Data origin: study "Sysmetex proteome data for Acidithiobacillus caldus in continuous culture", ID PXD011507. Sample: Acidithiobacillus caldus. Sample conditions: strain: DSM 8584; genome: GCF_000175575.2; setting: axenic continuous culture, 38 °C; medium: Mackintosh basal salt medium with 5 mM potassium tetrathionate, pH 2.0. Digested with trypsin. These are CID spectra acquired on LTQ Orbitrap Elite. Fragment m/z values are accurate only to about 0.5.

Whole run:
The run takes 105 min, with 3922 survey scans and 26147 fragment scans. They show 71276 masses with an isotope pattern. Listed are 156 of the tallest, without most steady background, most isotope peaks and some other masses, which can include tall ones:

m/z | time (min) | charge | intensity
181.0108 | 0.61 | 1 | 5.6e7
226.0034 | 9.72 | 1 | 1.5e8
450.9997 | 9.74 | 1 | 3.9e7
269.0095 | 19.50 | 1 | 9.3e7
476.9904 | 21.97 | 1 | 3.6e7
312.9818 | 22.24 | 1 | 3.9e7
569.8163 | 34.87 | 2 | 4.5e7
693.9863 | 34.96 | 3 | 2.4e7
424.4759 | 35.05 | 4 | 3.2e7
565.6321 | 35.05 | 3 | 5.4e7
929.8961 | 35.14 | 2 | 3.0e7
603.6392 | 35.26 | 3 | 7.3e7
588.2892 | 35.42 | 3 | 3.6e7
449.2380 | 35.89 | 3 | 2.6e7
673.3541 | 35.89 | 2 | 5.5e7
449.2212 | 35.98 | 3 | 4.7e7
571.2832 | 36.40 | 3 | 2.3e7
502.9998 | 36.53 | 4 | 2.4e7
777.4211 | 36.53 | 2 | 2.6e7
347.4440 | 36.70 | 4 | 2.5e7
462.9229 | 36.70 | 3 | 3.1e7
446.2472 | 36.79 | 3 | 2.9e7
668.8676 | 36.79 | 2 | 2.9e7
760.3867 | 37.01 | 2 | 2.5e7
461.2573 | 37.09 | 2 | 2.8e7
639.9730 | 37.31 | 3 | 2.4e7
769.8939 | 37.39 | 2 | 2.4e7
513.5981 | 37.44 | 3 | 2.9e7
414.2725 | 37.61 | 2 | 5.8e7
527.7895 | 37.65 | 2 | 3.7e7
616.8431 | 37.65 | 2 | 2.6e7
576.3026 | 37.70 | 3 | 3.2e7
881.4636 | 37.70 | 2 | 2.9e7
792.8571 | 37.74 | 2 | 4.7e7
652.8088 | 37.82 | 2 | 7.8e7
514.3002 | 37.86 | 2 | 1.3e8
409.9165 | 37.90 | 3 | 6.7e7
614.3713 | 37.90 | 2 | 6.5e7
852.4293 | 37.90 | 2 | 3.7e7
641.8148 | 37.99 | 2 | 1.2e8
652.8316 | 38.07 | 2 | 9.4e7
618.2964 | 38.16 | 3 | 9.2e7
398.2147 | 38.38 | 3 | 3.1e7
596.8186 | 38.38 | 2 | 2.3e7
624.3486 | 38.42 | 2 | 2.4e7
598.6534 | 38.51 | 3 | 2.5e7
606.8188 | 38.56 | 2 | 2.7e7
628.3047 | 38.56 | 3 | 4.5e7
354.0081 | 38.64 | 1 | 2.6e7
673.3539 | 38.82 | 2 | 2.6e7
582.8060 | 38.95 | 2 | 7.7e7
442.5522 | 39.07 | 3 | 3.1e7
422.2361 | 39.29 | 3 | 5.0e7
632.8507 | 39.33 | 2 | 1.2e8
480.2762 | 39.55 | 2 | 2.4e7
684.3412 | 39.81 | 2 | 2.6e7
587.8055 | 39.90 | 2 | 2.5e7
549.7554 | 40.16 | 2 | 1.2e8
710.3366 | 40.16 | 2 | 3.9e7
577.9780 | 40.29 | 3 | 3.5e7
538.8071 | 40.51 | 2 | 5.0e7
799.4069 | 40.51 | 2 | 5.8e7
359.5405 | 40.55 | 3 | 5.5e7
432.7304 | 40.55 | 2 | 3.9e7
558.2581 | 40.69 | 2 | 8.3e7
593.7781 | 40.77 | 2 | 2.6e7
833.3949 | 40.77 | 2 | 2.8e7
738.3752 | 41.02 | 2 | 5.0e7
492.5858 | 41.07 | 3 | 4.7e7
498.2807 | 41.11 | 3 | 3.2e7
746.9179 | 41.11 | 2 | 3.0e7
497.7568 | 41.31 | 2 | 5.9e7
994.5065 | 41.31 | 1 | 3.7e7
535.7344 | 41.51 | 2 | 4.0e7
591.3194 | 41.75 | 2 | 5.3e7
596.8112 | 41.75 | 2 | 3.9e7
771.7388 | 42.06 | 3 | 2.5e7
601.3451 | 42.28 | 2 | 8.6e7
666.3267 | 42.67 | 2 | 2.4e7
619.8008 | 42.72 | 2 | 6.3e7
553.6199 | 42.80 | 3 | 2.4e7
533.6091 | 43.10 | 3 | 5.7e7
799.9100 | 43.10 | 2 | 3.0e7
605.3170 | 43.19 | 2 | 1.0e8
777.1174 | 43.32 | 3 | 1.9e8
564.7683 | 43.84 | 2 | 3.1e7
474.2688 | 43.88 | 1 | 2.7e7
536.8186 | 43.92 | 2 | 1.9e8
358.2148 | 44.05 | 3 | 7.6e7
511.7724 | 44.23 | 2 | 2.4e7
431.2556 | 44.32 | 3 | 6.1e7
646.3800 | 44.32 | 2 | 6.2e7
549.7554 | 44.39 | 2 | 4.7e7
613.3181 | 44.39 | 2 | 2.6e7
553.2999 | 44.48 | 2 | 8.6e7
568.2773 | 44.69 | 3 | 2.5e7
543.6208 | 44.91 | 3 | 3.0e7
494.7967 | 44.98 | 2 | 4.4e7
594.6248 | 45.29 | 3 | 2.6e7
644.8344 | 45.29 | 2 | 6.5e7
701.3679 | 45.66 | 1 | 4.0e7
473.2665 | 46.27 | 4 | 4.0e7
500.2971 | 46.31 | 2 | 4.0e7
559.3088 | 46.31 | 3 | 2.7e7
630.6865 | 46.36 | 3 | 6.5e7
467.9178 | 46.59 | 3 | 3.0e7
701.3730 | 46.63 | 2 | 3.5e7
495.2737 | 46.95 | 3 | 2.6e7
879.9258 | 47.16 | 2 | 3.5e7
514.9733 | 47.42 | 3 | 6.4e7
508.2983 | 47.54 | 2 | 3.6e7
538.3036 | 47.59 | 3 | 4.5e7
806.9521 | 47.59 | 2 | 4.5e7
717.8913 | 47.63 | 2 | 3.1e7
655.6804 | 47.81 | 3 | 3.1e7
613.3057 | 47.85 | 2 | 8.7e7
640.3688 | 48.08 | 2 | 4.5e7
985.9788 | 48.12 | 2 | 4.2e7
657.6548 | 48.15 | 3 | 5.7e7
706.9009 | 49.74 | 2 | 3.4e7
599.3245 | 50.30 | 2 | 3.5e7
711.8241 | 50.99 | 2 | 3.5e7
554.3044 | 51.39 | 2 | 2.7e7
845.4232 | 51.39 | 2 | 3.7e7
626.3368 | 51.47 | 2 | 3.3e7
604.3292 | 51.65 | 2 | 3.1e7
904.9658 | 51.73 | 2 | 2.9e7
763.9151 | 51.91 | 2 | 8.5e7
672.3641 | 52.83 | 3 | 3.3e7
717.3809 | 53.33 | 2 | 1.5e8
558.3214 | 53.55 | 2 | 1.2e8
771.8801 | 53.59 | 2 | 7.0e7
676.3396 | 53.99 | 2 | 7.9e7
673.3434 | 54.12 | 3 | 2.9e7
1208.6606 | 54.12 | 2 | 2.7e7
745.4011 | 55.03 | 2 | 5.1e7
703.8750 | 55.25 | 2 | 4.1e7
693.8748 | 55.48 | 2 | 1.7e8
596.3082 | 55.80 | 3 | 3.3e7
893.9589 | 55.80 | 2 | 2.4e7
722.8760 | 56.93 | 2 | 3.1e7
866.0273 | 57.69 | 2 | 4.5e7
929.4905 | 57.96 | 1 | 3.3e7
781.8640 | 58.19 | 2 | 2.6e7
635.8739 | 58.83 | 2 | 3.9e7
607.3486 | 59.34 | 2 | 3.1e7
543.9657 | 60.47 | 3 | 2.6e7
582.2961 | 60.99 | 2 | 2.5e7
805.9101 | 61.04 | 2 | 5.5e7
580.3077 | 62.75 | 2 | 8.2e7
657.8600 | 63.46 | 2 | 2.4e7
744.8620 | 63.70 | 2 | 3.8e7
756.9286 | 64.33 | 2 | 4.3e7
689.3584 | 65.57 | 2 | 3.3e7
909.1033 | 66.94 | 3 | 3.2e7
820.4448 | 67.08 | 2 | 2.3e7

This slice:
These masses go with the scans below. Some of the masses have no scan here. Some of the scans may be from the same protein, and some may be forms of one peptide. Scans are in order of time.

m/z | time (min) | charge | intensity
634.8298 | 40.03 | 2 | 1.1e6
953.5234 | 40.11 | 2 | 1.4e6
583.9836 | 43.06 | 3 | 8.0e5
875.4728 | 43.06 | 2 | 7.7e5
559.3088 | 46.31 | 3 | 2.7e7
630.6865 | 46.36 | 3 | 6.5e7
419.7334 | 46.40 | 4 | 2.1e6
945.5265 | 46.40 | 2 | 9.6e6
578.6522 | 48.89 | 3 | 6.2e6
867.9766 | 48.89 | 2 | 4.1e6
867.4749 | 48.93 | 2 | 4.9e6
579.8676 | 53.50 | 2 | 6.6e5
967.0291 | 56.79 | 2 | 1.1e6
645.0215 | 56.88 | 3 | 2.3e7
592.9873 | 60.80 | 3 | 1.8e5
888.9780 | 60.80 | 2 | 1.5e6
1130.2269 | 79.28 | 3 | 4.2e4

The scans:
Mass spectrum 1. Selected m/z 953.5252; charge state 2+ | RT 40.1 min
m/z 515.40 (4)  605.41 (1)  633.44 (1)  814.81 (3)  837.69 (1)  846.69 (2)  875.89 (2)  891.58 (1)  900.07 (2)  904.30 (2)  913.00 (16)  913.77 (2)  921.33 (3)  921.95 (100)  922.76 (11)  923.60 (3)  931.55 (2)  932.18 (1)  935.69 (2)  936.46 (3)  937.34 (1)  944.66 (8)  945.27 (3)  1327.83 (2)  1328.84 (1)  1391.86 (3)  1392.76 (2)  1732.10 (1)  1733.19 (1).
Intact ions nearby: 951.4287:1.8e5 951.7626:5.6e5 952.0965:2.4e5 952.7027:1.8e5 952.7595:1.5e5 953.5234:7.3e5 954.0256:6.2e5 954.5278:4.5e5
Candidate peptides:
1. LTPALHPM[+15.9949]VAATGDALRR [uncertain]
From: Pyridine nucleotide-disulfide oxidoreductase (BAE30_14305, A0A1E7YSF5), if the peptide is right
Explained peaks:
* 944.66 = precursor-H2O 2+
* 1391.86 = b14

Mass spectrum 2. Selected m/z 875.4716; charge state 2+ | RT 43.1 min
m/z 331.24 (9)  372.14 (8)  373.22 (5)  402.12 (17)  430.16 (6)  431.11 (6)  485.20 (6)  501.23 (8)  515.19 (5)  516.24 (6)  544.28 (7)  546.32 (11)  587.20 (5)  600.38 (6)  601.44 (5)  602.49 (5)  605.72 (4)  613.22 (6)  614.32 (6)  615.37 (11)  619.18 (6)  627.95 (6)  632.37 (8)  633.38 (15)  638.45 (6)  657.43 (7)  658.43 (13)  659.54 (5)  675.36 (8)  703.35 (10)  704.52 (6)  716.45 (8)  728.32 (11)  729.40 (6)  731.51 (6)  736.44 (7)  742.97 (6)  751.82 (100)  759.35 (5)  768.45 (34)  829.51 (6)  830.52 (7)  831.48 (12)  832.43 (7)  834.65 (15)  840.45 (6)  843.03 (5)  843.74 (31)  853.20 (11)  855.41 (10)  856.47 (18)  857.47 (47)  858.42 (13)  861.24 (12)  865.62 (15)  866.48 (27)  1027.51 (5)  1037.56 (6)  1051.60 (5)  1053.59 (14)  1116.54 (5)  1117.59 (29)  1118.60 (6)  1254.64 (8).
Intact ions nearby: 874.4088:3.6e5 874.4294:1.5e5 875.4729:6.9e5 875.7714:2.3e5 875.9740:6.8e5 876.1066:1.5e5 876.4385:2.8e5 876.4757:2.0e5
Candidate peptides:
1. LTPALHPM[+15.9949]VAATGDALR [probable]
From: Pyridine nucleotide-disulfide oxidoreductase (BAE30_14305, A0A1E7YSF5)
Explained peaks:
* 768.45 = y15 2+
* 1117.59 = y11
* 866.48 = precursor-H2O 2+
* 856.47 = y9-NH3
* 633.38 = b6
* 615.37 = b6-H2O or y6-NH3
* 703.35 = y7
* 855.41 = y9-H2O
* 632.37 = y6
* 675.36 = y13-H2O 2+
* 1254.64 = y12
* 704.52 = y7 isotope
* 627.95 = y12 2+
* 614.32 = y6-H2O

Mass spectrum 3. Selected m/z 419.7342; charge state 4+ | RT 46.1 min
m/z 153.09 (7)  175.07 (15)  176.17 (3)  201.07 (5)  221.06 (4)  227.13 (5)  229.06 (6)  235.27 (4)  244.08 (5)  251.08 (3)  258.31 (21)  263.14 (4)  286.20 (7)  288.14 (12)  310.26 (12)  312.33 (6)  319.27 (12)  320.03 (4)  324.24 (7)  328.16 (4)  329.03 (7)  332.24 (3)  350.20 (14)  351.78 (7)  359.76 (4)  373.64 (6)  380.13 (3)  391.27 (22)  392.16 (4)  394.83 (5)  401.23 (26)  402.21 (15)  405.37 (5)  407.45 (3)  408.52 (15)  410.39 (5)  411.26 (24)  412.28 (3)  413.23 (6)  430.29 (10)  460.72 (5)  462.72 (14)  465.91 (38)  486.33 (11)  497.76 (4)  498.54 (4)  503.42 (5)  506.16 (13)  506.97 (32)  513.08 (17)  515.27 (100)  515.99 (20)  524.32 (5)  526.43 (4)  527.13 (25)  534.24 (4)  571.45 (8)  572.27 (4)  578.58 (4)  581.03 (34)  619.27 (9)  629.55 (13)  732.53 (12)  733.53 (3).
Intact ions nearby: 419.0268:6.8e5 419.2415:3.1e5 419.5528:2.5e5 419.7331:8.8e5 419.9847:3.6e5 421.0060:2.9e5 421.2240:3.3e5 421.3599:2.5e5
Candidate peptides:
1. PALHPMVAATGDALRR [secure]
From: Pyridine nucleotide-disulfide oxidoreductase (BAE30_14305, A0A1E7YSF5)
Explained peaks:
* 515.27 = y4
* 465.91 = y9 2+
* 581.03 = y11 2+
* 401.23 = b4-H2O
* 527.13 = y15 3+
* 391.27 = a4
* 258.31 = y4 2+
* 175.07 = y1
* 629.55 = y12 2+
* 486.33 = b10-H2O 2+
* 430.29 = y8 2+
* 619.27 = a6

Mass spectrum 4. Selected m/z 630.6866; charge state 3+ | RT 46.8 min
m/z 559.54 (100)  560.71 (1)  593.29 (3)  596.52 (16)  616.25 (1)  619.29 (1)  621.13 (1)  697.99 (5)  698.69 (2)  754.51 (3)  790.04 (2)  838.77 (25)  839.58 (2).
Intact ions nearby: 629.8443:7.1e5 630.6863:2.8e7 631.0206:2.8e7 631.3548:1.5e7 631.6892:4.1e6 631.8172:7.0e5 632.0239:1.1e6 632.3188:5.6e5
Candidate peptides:
1. LTPALHPMVAATGDALRR [uncertain]
From: Pyridine nucleotide-disulfide oxidoreductase (BAE30_14305, A0A1E7YSF5), if the peptide is right
Explained peaks:
* 559.54 = y16 3+
* 838.77 = y16 2+
* 697.99 = y13 2+
* 754.51 = y14 2+

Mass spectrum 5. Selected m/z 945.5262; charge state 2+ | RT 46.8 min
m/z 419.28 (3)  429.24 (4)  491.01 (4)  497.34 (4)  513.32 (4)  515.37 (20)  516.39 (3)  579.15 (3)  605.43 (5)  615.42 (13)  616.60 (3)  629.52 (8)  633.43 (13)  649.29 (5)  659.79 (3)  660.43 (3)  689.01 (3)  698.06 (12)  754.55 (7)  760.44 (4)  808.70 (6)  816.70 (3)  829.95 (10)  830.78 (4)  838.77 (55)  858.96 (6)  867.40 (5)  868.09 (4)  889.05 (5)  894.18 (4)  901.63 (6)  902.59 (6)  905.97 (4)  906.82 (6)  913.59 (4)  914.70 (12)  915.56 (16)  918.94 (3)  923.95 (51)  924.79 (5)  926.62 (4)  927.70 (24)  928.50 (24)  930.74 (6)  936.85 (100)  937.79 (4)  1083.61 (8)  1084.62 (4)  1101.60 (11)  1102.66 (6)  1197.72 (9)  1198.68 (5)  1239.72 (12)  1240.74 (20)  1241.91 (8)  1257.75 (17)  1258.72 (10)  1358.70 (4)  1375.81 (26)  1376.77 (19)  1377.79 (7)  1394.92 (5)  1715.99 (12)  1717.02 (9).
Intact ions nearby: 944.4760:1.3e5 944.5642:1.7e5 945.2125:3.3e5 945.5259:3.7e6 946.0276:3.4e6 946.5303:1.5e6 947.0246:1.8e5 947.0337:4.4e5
Compared with scan 2, this peptide measures about 140.11 Da heavier. The peaks in common include scan 2's b6. Moved by the same mass, divided by the ion's charge: that scan's y11 to 1257.75 (y12 here), y12 to 1394.92 (y13 here), y12 2+ to 698.06 (y13 2+ here), y15 2+ to 838.77 (y16 2+ here).
Candidate peptides:
1. LTPALHPMVAATGDALRR [secure]
From: Pyridine nucleotide-disulfide oxidoreductase (BAE30_14305, A0A1E7YSF5)
Explained peaks:
* 936.85 = precursor-H2O 2+
* 838.77 = y16 2+
* 1375.81 = b14
* 515.37 = y4
* 1240.74 = y12-NH3
* 1257.75 = y12
* 633.43 = b6
* 615.42 = b6-H2O
* 1239.72 = y12-H2O
* 698.06 = y13 2+
* 1715.99 = b17
* 1258.72 = y12 isotope
* 1717.02 = b17 isotope
* 629.52 = y12 2+
* 1241.91 = y12-NH3 isotope
* 754.55 = y14 2+
* 1102.66 = b11
* 605.43 = a6
* 1394.92 = y13
* 889.05 = y17 2+
* 1358.70 = b14-NH3
* 913.59 = y9-NH3
* 497.34 = y4-H2O
* 616.60 = b6-H2O isotope
* 516.39 = y4 isotope

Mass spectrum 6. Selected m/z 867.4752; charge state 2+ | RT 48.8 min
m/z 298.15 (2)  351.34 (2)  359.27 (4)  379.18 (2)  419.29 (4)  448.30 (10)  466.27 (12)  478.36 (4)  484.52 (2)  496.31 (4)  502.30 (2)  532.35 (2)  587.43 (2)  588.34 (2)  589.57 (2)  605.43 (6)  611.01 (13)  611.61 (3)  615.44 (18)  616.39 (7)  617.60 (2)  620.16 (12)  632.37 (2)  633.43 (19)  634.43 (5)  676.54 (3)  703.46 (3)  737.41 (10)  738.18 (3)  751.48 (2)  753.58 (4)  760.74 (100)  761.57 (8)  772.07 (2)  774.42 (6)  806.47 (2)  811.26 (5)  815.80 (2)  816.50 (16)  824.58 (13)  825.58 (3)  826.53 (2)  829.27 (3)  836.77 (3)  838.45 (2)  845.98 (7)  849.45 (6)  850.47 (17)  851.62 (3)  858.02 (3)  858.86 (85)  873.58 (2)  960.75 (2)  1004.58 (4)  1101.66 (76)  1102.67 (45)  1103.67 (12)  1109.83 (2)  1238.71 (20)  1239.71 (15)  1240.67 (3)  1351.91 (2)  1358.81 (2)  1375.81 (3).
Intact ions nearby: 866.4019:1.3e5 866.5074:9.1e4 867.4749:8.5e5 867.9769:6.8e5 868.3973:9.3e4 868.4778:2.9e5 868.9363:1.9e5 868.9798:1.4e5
Relative to scan 2, this peptide measures about 15.99 Da lighter. Shared peaks include scan 2's b6, y6 and y7. Moved by the same mass, divided by the ion's charge: scan 2's y11 to 1101.66, y12 to 1238.71, y12 2+ to 620.16, y15 2+ to 760.74.
Candidate peptides:
1. LTPALHPMVAATGDALR [secure]
From: Pyridine nucleotide-disulfide oxidoreductase (BAE30_14305, A0A1E7YSF5)
Explained peaks:
* 760.74 = y15 2+
* 858.86 = precursor-H2O 2+
* 1101.66 = y11
* 1238.71 = y12
* 633.43 = b6
* 615.44 = b6-H2O
* 1239.71 = y12 isotope
* 611.01 = y12-H2O 2+
* 620.16 = y12 2+
* 605.43 = a6
* 774.42 = y8
* 634.43 = b6 isotope
* 359.27 = y3
* 478.36 = b5-H2O
* 1004.58 = y10
* 496.31 = b5
* 1375.81 = b14
* 676.54 = y13 2+
* 703.46 = y7
* 751.48 = y15-H2O 2+
* 632.37 = y6

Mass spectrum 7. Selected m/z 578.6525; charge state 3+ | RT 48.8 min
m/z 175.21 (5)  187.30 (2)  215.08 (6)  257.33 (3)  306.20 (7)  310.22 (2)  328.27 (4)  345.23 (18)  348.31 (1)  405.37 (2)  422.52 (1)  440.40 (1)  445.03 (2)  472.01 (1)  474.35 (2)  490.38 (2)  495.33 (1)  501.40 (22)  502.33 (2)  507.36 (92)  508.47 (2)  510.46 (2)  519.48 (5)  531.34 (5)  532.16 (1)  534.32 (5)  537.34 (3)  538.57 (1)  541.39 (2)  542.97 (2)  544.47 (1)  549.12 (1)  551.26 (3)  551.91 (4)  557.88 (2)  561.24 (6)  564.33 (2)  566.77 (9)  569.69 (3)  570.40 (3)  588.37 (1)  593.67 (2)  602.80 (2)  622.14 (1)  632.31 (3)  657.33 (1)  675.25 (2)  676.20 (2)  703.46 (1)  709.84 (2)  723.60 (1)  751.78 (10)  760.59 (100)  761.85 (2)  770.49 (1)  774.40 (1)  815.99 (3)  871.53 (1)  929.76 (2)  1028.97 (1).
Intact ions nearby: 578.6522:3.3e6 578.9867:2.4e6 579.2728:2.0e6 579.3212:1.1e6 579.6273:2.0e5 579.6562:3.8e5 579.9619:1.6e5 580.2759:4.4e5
Candidate peptides:
1. LTPALHPMVAATGDALR [secure]
From: Pyridine nucleotide-disulfide oxidoreductase (BAE30_14305, A0A1E7YSF5)
Explained peaks:
* 760.59 = y15 2+
* 507.36 = y15 3+ or b10-H2O 2+
* 501.40 = y15-H2O 3+
* 751.78 = y15-H2O 2+ or y15-NH3 2+
* 215.08 = b2
* 531.34 = y5
* 175.21 = y1
* 632.31 = y6
* 551.26 = y11 2+
* 532.16 = y5 isotope

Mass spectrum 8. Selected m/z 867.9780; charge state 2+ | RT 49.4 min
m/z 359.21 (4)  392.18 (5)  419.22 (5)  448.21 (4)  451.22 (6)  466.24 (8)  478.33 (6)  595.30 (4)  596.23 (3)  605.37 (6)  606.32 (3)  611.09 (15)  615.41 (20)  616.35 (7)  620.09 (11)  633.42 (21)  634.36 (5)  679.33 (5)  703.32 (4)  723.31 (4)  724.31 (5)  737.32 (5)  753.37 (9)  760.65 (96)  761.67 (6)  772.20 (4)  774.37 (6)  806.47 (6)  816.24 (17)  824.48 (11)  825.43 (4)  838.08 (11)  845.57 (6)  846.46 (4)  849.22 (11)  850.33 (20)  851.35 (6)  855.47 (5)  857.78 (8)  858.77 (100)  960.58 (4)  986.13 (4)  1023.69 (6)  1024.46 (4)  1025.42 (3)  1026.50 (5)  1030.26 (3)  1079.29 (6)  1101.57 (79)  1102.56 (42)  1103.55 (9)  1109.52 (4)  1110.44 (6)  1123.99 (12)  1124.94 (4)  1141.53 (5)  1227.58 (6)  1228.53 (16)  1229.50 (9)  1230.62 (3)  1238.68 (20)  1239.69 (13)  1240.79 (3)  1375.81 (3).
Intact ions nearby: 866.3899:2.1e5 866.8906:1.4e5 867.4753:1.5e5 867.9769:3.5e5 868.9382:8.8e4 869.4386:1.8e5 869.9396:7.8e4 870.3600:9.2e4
Candidate peptides:
1. LTPALHPMVAATGDALR as its M+1 isotope [secure]
From: Pyridine nucleotide-disulfide oxidoreductase (BAE30_14305, A0A1E7YSF5)
Explained peaks:
* 858.77 = precursor-H2O 2+
* 760.65 = y15 2+
* 1101.57 = y11
* 633.42 = b6
* 615.41 = b6-H2O
* 1238.68 = y12
* 611.09 = y12-H2O 2+
* 1239.69 = y12 isotope
* 620.09 = y12 2+
* 616.35 = b6-H2O isotope
* 605.37 = a6
* 774.37 = y8
* 478.33 = b5-H2O
* 855.47 = y9-H2O
* 634.36 = b6 isotope
* 359.21 = y3
* 703.32 = y7
* 960.58 = b9
* 1375.81 = b14

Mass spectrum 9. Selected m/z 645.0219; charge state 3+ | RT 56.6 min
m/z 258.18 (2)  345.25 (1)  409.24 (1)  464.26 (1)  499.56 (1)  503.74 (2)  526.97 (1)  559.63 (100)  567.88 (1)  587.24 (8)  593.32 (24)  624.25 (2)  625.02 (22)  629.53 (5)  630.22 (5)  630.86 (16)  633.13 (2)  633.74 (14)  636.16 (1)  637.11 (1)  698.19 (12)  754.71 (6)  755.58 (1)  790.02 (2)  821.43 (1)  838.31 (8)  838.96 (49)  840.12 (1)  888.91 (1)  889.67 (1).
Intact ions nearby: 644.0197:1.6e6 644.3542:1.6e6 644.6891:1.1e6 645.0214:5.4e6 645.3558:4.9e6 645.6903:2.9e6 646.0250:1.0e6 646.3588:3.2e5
Candidate peptides:
1. [+43.0058]-LTPALHPMVAATGDALRR [uncertain]
From: Pyridine nucleotide-disulfide oxidoreductase (BAE30_14305, A0A1E7YSF5), if the peptide is right
Explained peaks:
* 559.63 = y16 3+
* 838.96 = y16 2+
* 593.32 = y17 3+
* 698.19 = y13 2+
* 587.24 = b17 3+ or y17-H2O 3+
* 754.71 = y14 2+
* 629.53 = y12 2+
* 630.22 = y5

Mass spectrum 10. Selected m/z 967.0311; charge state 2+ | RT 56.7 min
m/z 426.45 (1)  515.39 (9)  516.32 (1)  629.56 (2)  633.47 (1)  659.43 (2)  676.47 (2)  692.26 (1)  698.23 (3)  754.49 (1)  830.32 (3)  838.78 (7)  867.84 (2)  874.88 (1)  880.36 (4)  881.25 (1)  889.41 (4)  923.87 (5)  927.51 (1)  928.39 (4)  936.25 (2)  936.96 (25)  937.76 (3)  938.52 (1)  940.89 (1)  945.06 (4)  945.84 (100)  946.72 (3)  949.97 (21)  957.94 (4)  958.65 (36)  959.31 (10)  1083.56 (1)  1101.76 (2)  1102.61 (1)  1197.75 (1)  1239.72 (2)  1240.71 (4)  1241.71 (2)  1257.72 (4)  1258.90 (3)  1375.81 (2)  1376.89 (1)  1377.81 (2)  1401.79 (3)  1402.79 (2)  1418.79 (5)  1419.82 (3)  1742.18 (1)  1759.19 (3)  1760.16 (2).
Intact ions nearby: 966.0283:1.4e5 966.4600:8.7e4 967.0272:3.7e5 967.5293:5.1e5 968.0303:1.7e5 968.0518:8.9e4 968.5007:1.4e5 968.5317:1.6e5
Candidate peptides:
1. [+43.0058]-LTPALHPMVAATGDALRR [uncertain]
From: Pyridine nucleotide-disulfide oxidoreductase (BAE30_14305, A0A1E7YSF5), if the peptide is right
Explained peaks:
* 515.39 = y4
* 838.78 = y16 2+
* 1418.79 = b14
* 889.41 = y17 2+
* 1257.72 = y12
* 1240.71 = y12-NH3
* 957.94 = precursor-H2O 2+
* 1401.79 = b14-NH3
* 698.23 = y13 2+
* 1419.82 = b14 isotope
* 1258.90 = y12 isotope
* 1241.71 = y12-NH3 isotope
* 676.47 = b6
* 1239.72 = y12-H2O
* 1402.79 = b14-NH3 isotope
* 516.32 = y4 isotope

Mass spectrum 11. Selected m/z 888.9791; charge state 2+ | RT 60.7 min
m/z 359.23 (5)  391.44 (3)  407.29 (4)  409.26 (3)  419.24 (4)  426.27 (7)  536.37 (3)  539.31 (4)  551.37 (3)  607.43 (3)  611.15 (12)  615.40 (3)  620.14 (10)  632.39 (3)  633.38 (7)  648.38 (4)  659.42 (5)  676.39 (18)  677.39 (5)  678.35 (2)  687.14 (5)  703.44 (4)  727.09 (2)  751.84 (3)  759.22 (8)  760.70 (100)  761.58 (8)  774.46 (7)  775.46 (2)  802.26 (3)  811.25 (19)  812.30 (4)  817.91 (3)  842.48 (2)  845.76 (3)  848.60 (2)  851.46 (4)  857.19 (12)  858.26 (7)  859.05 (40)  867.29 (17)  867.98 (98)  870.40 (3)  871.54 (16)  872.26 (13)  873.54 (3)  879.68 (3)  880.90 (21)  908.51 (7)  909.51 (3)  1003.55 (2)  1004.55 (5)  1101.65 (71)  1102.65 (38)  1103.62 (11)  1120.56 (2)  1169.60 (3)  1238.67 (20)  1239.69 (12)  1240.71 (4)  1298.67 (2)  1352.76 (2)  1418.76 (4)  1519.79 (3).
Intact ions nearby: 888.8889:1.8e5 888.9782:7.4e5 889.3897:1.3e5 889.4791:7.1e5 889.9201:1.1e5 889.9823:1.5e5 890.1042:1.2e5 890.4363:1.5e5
Compared with scan 6, this peptide measures about 43.01 Da heavier. Shared peaks include that scan's y6, y7, y8, y10, y11, y12, y12 2+ and y15 2+. Shifted by that mass: scan 6's b5 to 539.31, b6 to 676.39, b14 to 1418.76.
Candidate peptides:
1. [+43.0058]-LTPALHPMVAATGDALR [probable]
From: Pyridine nucleotide-disulfide oxidoreductase (BAE30_14305, A0A1E7YSF5)
Explained peaks:
* 760.70 = y15 2+
* 1101.65 = y11
* 1102.65 = y11 isotope
* 880.90 = precursor-NH3 2+
* 1238.67 = y12
* 811.25 = y16 2+
* 676.39 = b6
* 611.15 = y12-H2O 2+
* 1239.69 = y12 isotope
* 620.14 = y12 2+
* 426.27 = b4
* 774.46 = y8
* 677.39 = b6 isotope
* 1004.55 = y10
* 359.23 = y3
* 659.42 = b6-NH3
* 703.44 = y7
* 1418.76 = b14
* 648.38 = a6
* 539.31 = b5
* 615.40 = y6-NH3
* 409.26 = b4-NH3
* 632.39 = y6
* 551.37 = y11 2+
* 1519.79 = y15
* 873.54 = y9
* 775.46 = y8 isotope
* 1003.55 = b9

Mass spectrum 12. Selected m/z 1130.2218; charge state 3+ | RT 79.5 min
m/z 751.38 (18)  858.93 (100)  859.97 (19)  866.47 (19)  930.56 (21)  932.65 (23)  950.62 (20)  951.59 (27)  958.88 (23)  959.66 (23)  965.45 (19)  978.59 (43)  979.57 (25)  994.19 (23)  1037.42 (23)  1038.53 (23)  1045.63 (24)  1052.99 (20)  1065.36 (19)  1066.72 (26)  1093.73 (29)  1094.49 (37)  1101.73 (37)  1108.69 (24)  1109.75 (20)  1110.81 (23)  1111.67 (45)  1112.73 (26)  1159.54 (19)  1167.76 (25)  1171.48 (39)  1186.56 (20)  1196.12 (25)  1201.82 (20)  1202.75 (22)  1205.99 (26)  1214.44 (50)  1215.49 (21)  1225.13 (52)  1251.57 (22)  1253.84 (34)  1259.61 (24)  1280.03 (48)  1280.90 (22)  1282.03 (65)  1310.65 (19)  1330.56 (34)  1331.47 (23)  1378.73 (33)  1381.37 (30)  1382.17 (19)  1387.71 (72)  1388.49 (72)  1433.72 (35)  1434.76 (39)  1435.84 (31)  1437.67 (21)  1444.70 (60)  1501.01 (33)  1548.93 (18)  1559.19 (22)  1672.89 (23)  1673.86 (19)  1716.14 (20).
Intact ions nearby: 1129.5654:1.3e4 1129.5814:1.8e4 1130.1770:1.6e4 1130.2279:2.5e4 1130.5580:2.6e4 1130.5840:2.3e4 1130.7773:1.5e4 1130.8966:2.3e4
Candidate peptides:
1. TTGELLNTMGLAIQ[+0.9840]MHATAPDLASMQFGSQPR [uncertain]
2. TTGELLNTMGLAIQMHATAPDLASMQ[+0.9840]FGSQPR [outside chance]
3. TTGELLNTMGLAIQMHATAPDLASMQFGSQ[+0.9840]PR [outside chance]
Too few site-determining ions to place the modification firmly.
From: Pyridine nucleotide-disulfide oxidoreductase (BAE30_14305, A0A1E7YSF5), if the peptide is right
Explained peaks (best match):
* 1387.71 = y26 2+
* 1214.44 = y23 2+
* 1280.03 = y24 2+
* 978.59 = b19 2+
* 1434.76 = y13 isotope
* 1094.49 = y20 2+
* 1433.72 = y13
* 1330.56 = y25 2+
* 1501.01 = y28 2+
* 1167.76 = b23-H2O 2+
* 1108.69 = y10
* 1037.42 = y9
* 1559.19 = b30 2+
* 1202.75 = b12
* 1109.75 = y10 isotope
* 1186.56 = y22 2+
* 950.62 = y8

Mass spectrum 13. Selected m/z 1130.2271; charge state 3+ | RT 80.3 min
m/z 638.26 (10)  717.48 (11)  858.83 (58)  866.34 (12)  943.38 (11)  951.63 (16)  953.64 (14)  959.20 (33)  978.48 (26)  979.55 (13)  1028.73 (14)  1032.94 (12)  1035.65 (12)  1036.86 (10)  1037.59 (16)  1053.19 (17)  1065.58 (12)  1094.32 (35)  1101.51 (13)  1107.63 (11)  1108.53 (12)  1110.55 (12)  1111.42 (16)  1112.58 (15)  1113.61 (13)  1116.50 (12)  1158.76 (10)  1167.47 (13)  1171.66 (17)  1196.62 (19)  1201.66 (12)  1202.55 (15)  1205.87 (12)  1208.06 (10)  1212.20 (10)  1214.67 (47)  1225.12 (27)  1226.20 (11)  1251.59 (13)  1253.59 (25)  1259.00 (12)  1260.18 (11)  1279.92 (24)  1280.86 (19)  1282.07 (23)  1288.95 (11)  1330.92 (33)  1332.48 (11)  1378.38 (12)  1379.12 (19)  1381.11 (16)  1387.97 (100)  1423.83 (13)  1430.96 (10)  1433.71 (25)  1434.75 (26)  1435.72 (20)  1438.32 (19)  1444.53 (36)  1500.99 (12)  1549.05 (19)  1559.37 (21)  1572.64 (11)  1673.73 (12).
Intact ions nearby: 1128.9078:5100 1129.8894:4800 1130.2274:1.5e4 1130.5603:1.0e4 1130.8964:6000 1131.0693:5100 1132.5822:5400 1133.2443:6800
Candidate peptides:
1. TTGELLNTMGLAIQ[+0.9840]MHATAPDLASMQFGSQPR [uncertain]
2. TTGELLNTMGLAIQMHATAPDLASMQ[+0.9840]FGSQPR [outside chance]
Too few site-determining ions to place the modification firmly.
From: Pyridine nucleotide-disulfide oxidoreductase (BAE30_14305, A0A1E7YSF5), if the peptide is right
Explained peaks (best match):
* 1387.97 = y26 2+
* 1214.67 = y23 2+
* 1444.53 = y27 2+
* 1094.32 = y20 2+
* 1330.92 = y25 2+
* 1434.75 = y13 isotope
* 978.48 = b19 2+
* 1433.71 = y13
* 1559.37 = b30 2+
* 1037.59 = y9 or y19 2+
* 1202.55 = b12
* 1108.53 = y10
* 1500.99 = y28 2+
* 717.48 = y13 2+
* 943.38 = b9-H2O or b18 2+

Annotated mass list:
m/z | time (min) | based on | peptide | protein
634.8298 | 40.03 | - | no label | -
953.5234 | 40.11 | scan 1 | LTPALHPM[+15.9949]VAATGDALRR (uncertain) | Pyridine nucleotide-disulfide oxidoreductase (A0A1E7YSF5), if the peptide is right
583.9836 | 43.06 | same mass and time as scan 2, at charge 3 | LTPALHPM[+15.9949]VAATGDALR | Pyridine nucleotide-disulfide oxidoreductase (A0A1E7YSF5)
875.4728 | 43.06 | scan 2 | LTPALHPM[+15.9949]VAATGDALR | Pyridine nucleotide-disulfide oxidoreductase (A0A1E7YSF5)
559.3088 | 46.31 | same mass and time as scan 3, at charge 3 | PALHPMVAATGDALRR | Pyridine nucleotide-disulfide oxidoreductase (A0A1E7YSF5)
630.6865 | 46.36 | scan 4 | LTPALHPMVAATGDALRR (uncertain) | Pyridine nucleotide-disulfide oxidoreductase (A0A1E7YSF5), if the peptide is right
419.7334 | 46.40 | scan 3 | PALHPMVAATGDALRR | Pyridine nucleotide-disulfide oxidoreductase (A0A1E7YSF5)
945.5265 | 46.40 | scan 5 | LTPALHPMVAATGDALRR | Pyridine nucleotide-disulfide oxidoreductase (A0A1E7YSF5)
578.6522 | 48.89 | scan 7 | LTPALHPMVAATGDALR | Pyridine nucleotide-disulfide oxidoreductase (A0A1E7YSF5)
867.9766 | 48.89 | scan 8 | LTPALHPMVAATGDALR as its M+1 isotope | Pyridine nucleotide-disulfide oxidoreductase (A0A1E7YSF5)
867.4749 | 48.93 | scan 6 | LTPALHPMVAATGDALR | Pyridine nucleotide-disulfide oxidoreductase (A0A1E7YSF5)
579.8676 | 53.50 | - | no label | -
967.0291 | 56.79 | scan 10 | [+43.0058]-LTPALHPMVAATGDALRR (only a guess) | Pyridine nucleotide-disulfide oxidoreductase (A0A1E7YSF5), if the peptide is right
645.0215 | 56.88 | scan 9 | [+43.0058]-LTPALHPMVAATGDALRR (only a guess) | Pyridine nucleotide-disulfide oxidoreductase (A0A1E7YSF5), if the peptide is right
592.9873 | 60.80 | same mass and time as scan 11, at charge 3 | [+43.0058]-LTPALHPMVAATGDALR | Pyridine nucleotide-disulfide oxidoreductase (A0A1E7YSF5)
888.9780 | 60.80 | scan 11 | [+43.0058]-LTPALHPMVAATGDALR | Pyridine nucleotide-disulfide oxidoreductase (A0A1E7YSF5)
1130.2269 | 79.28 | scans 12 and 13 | TTGELLNTMGLAIQ[+0.9840]MHATAPDLASMQFGSQPR (only a guess) | Pyridine nucleotide-disulfide oxidoreductase (A0A1E7YSF5), if the peptide is right

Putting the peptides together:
- Scans 2, 3, 5, 6, 7, 8 and 11: 3 peptides of Pyridine nucleotide-disulfide oxidoreductase (BAE30_14305, A0A1E7YSF5). These scans cover residues 433-450 of its 467 residues. Scans 1, 4, 9, 10, 12 and 13 may belong here too.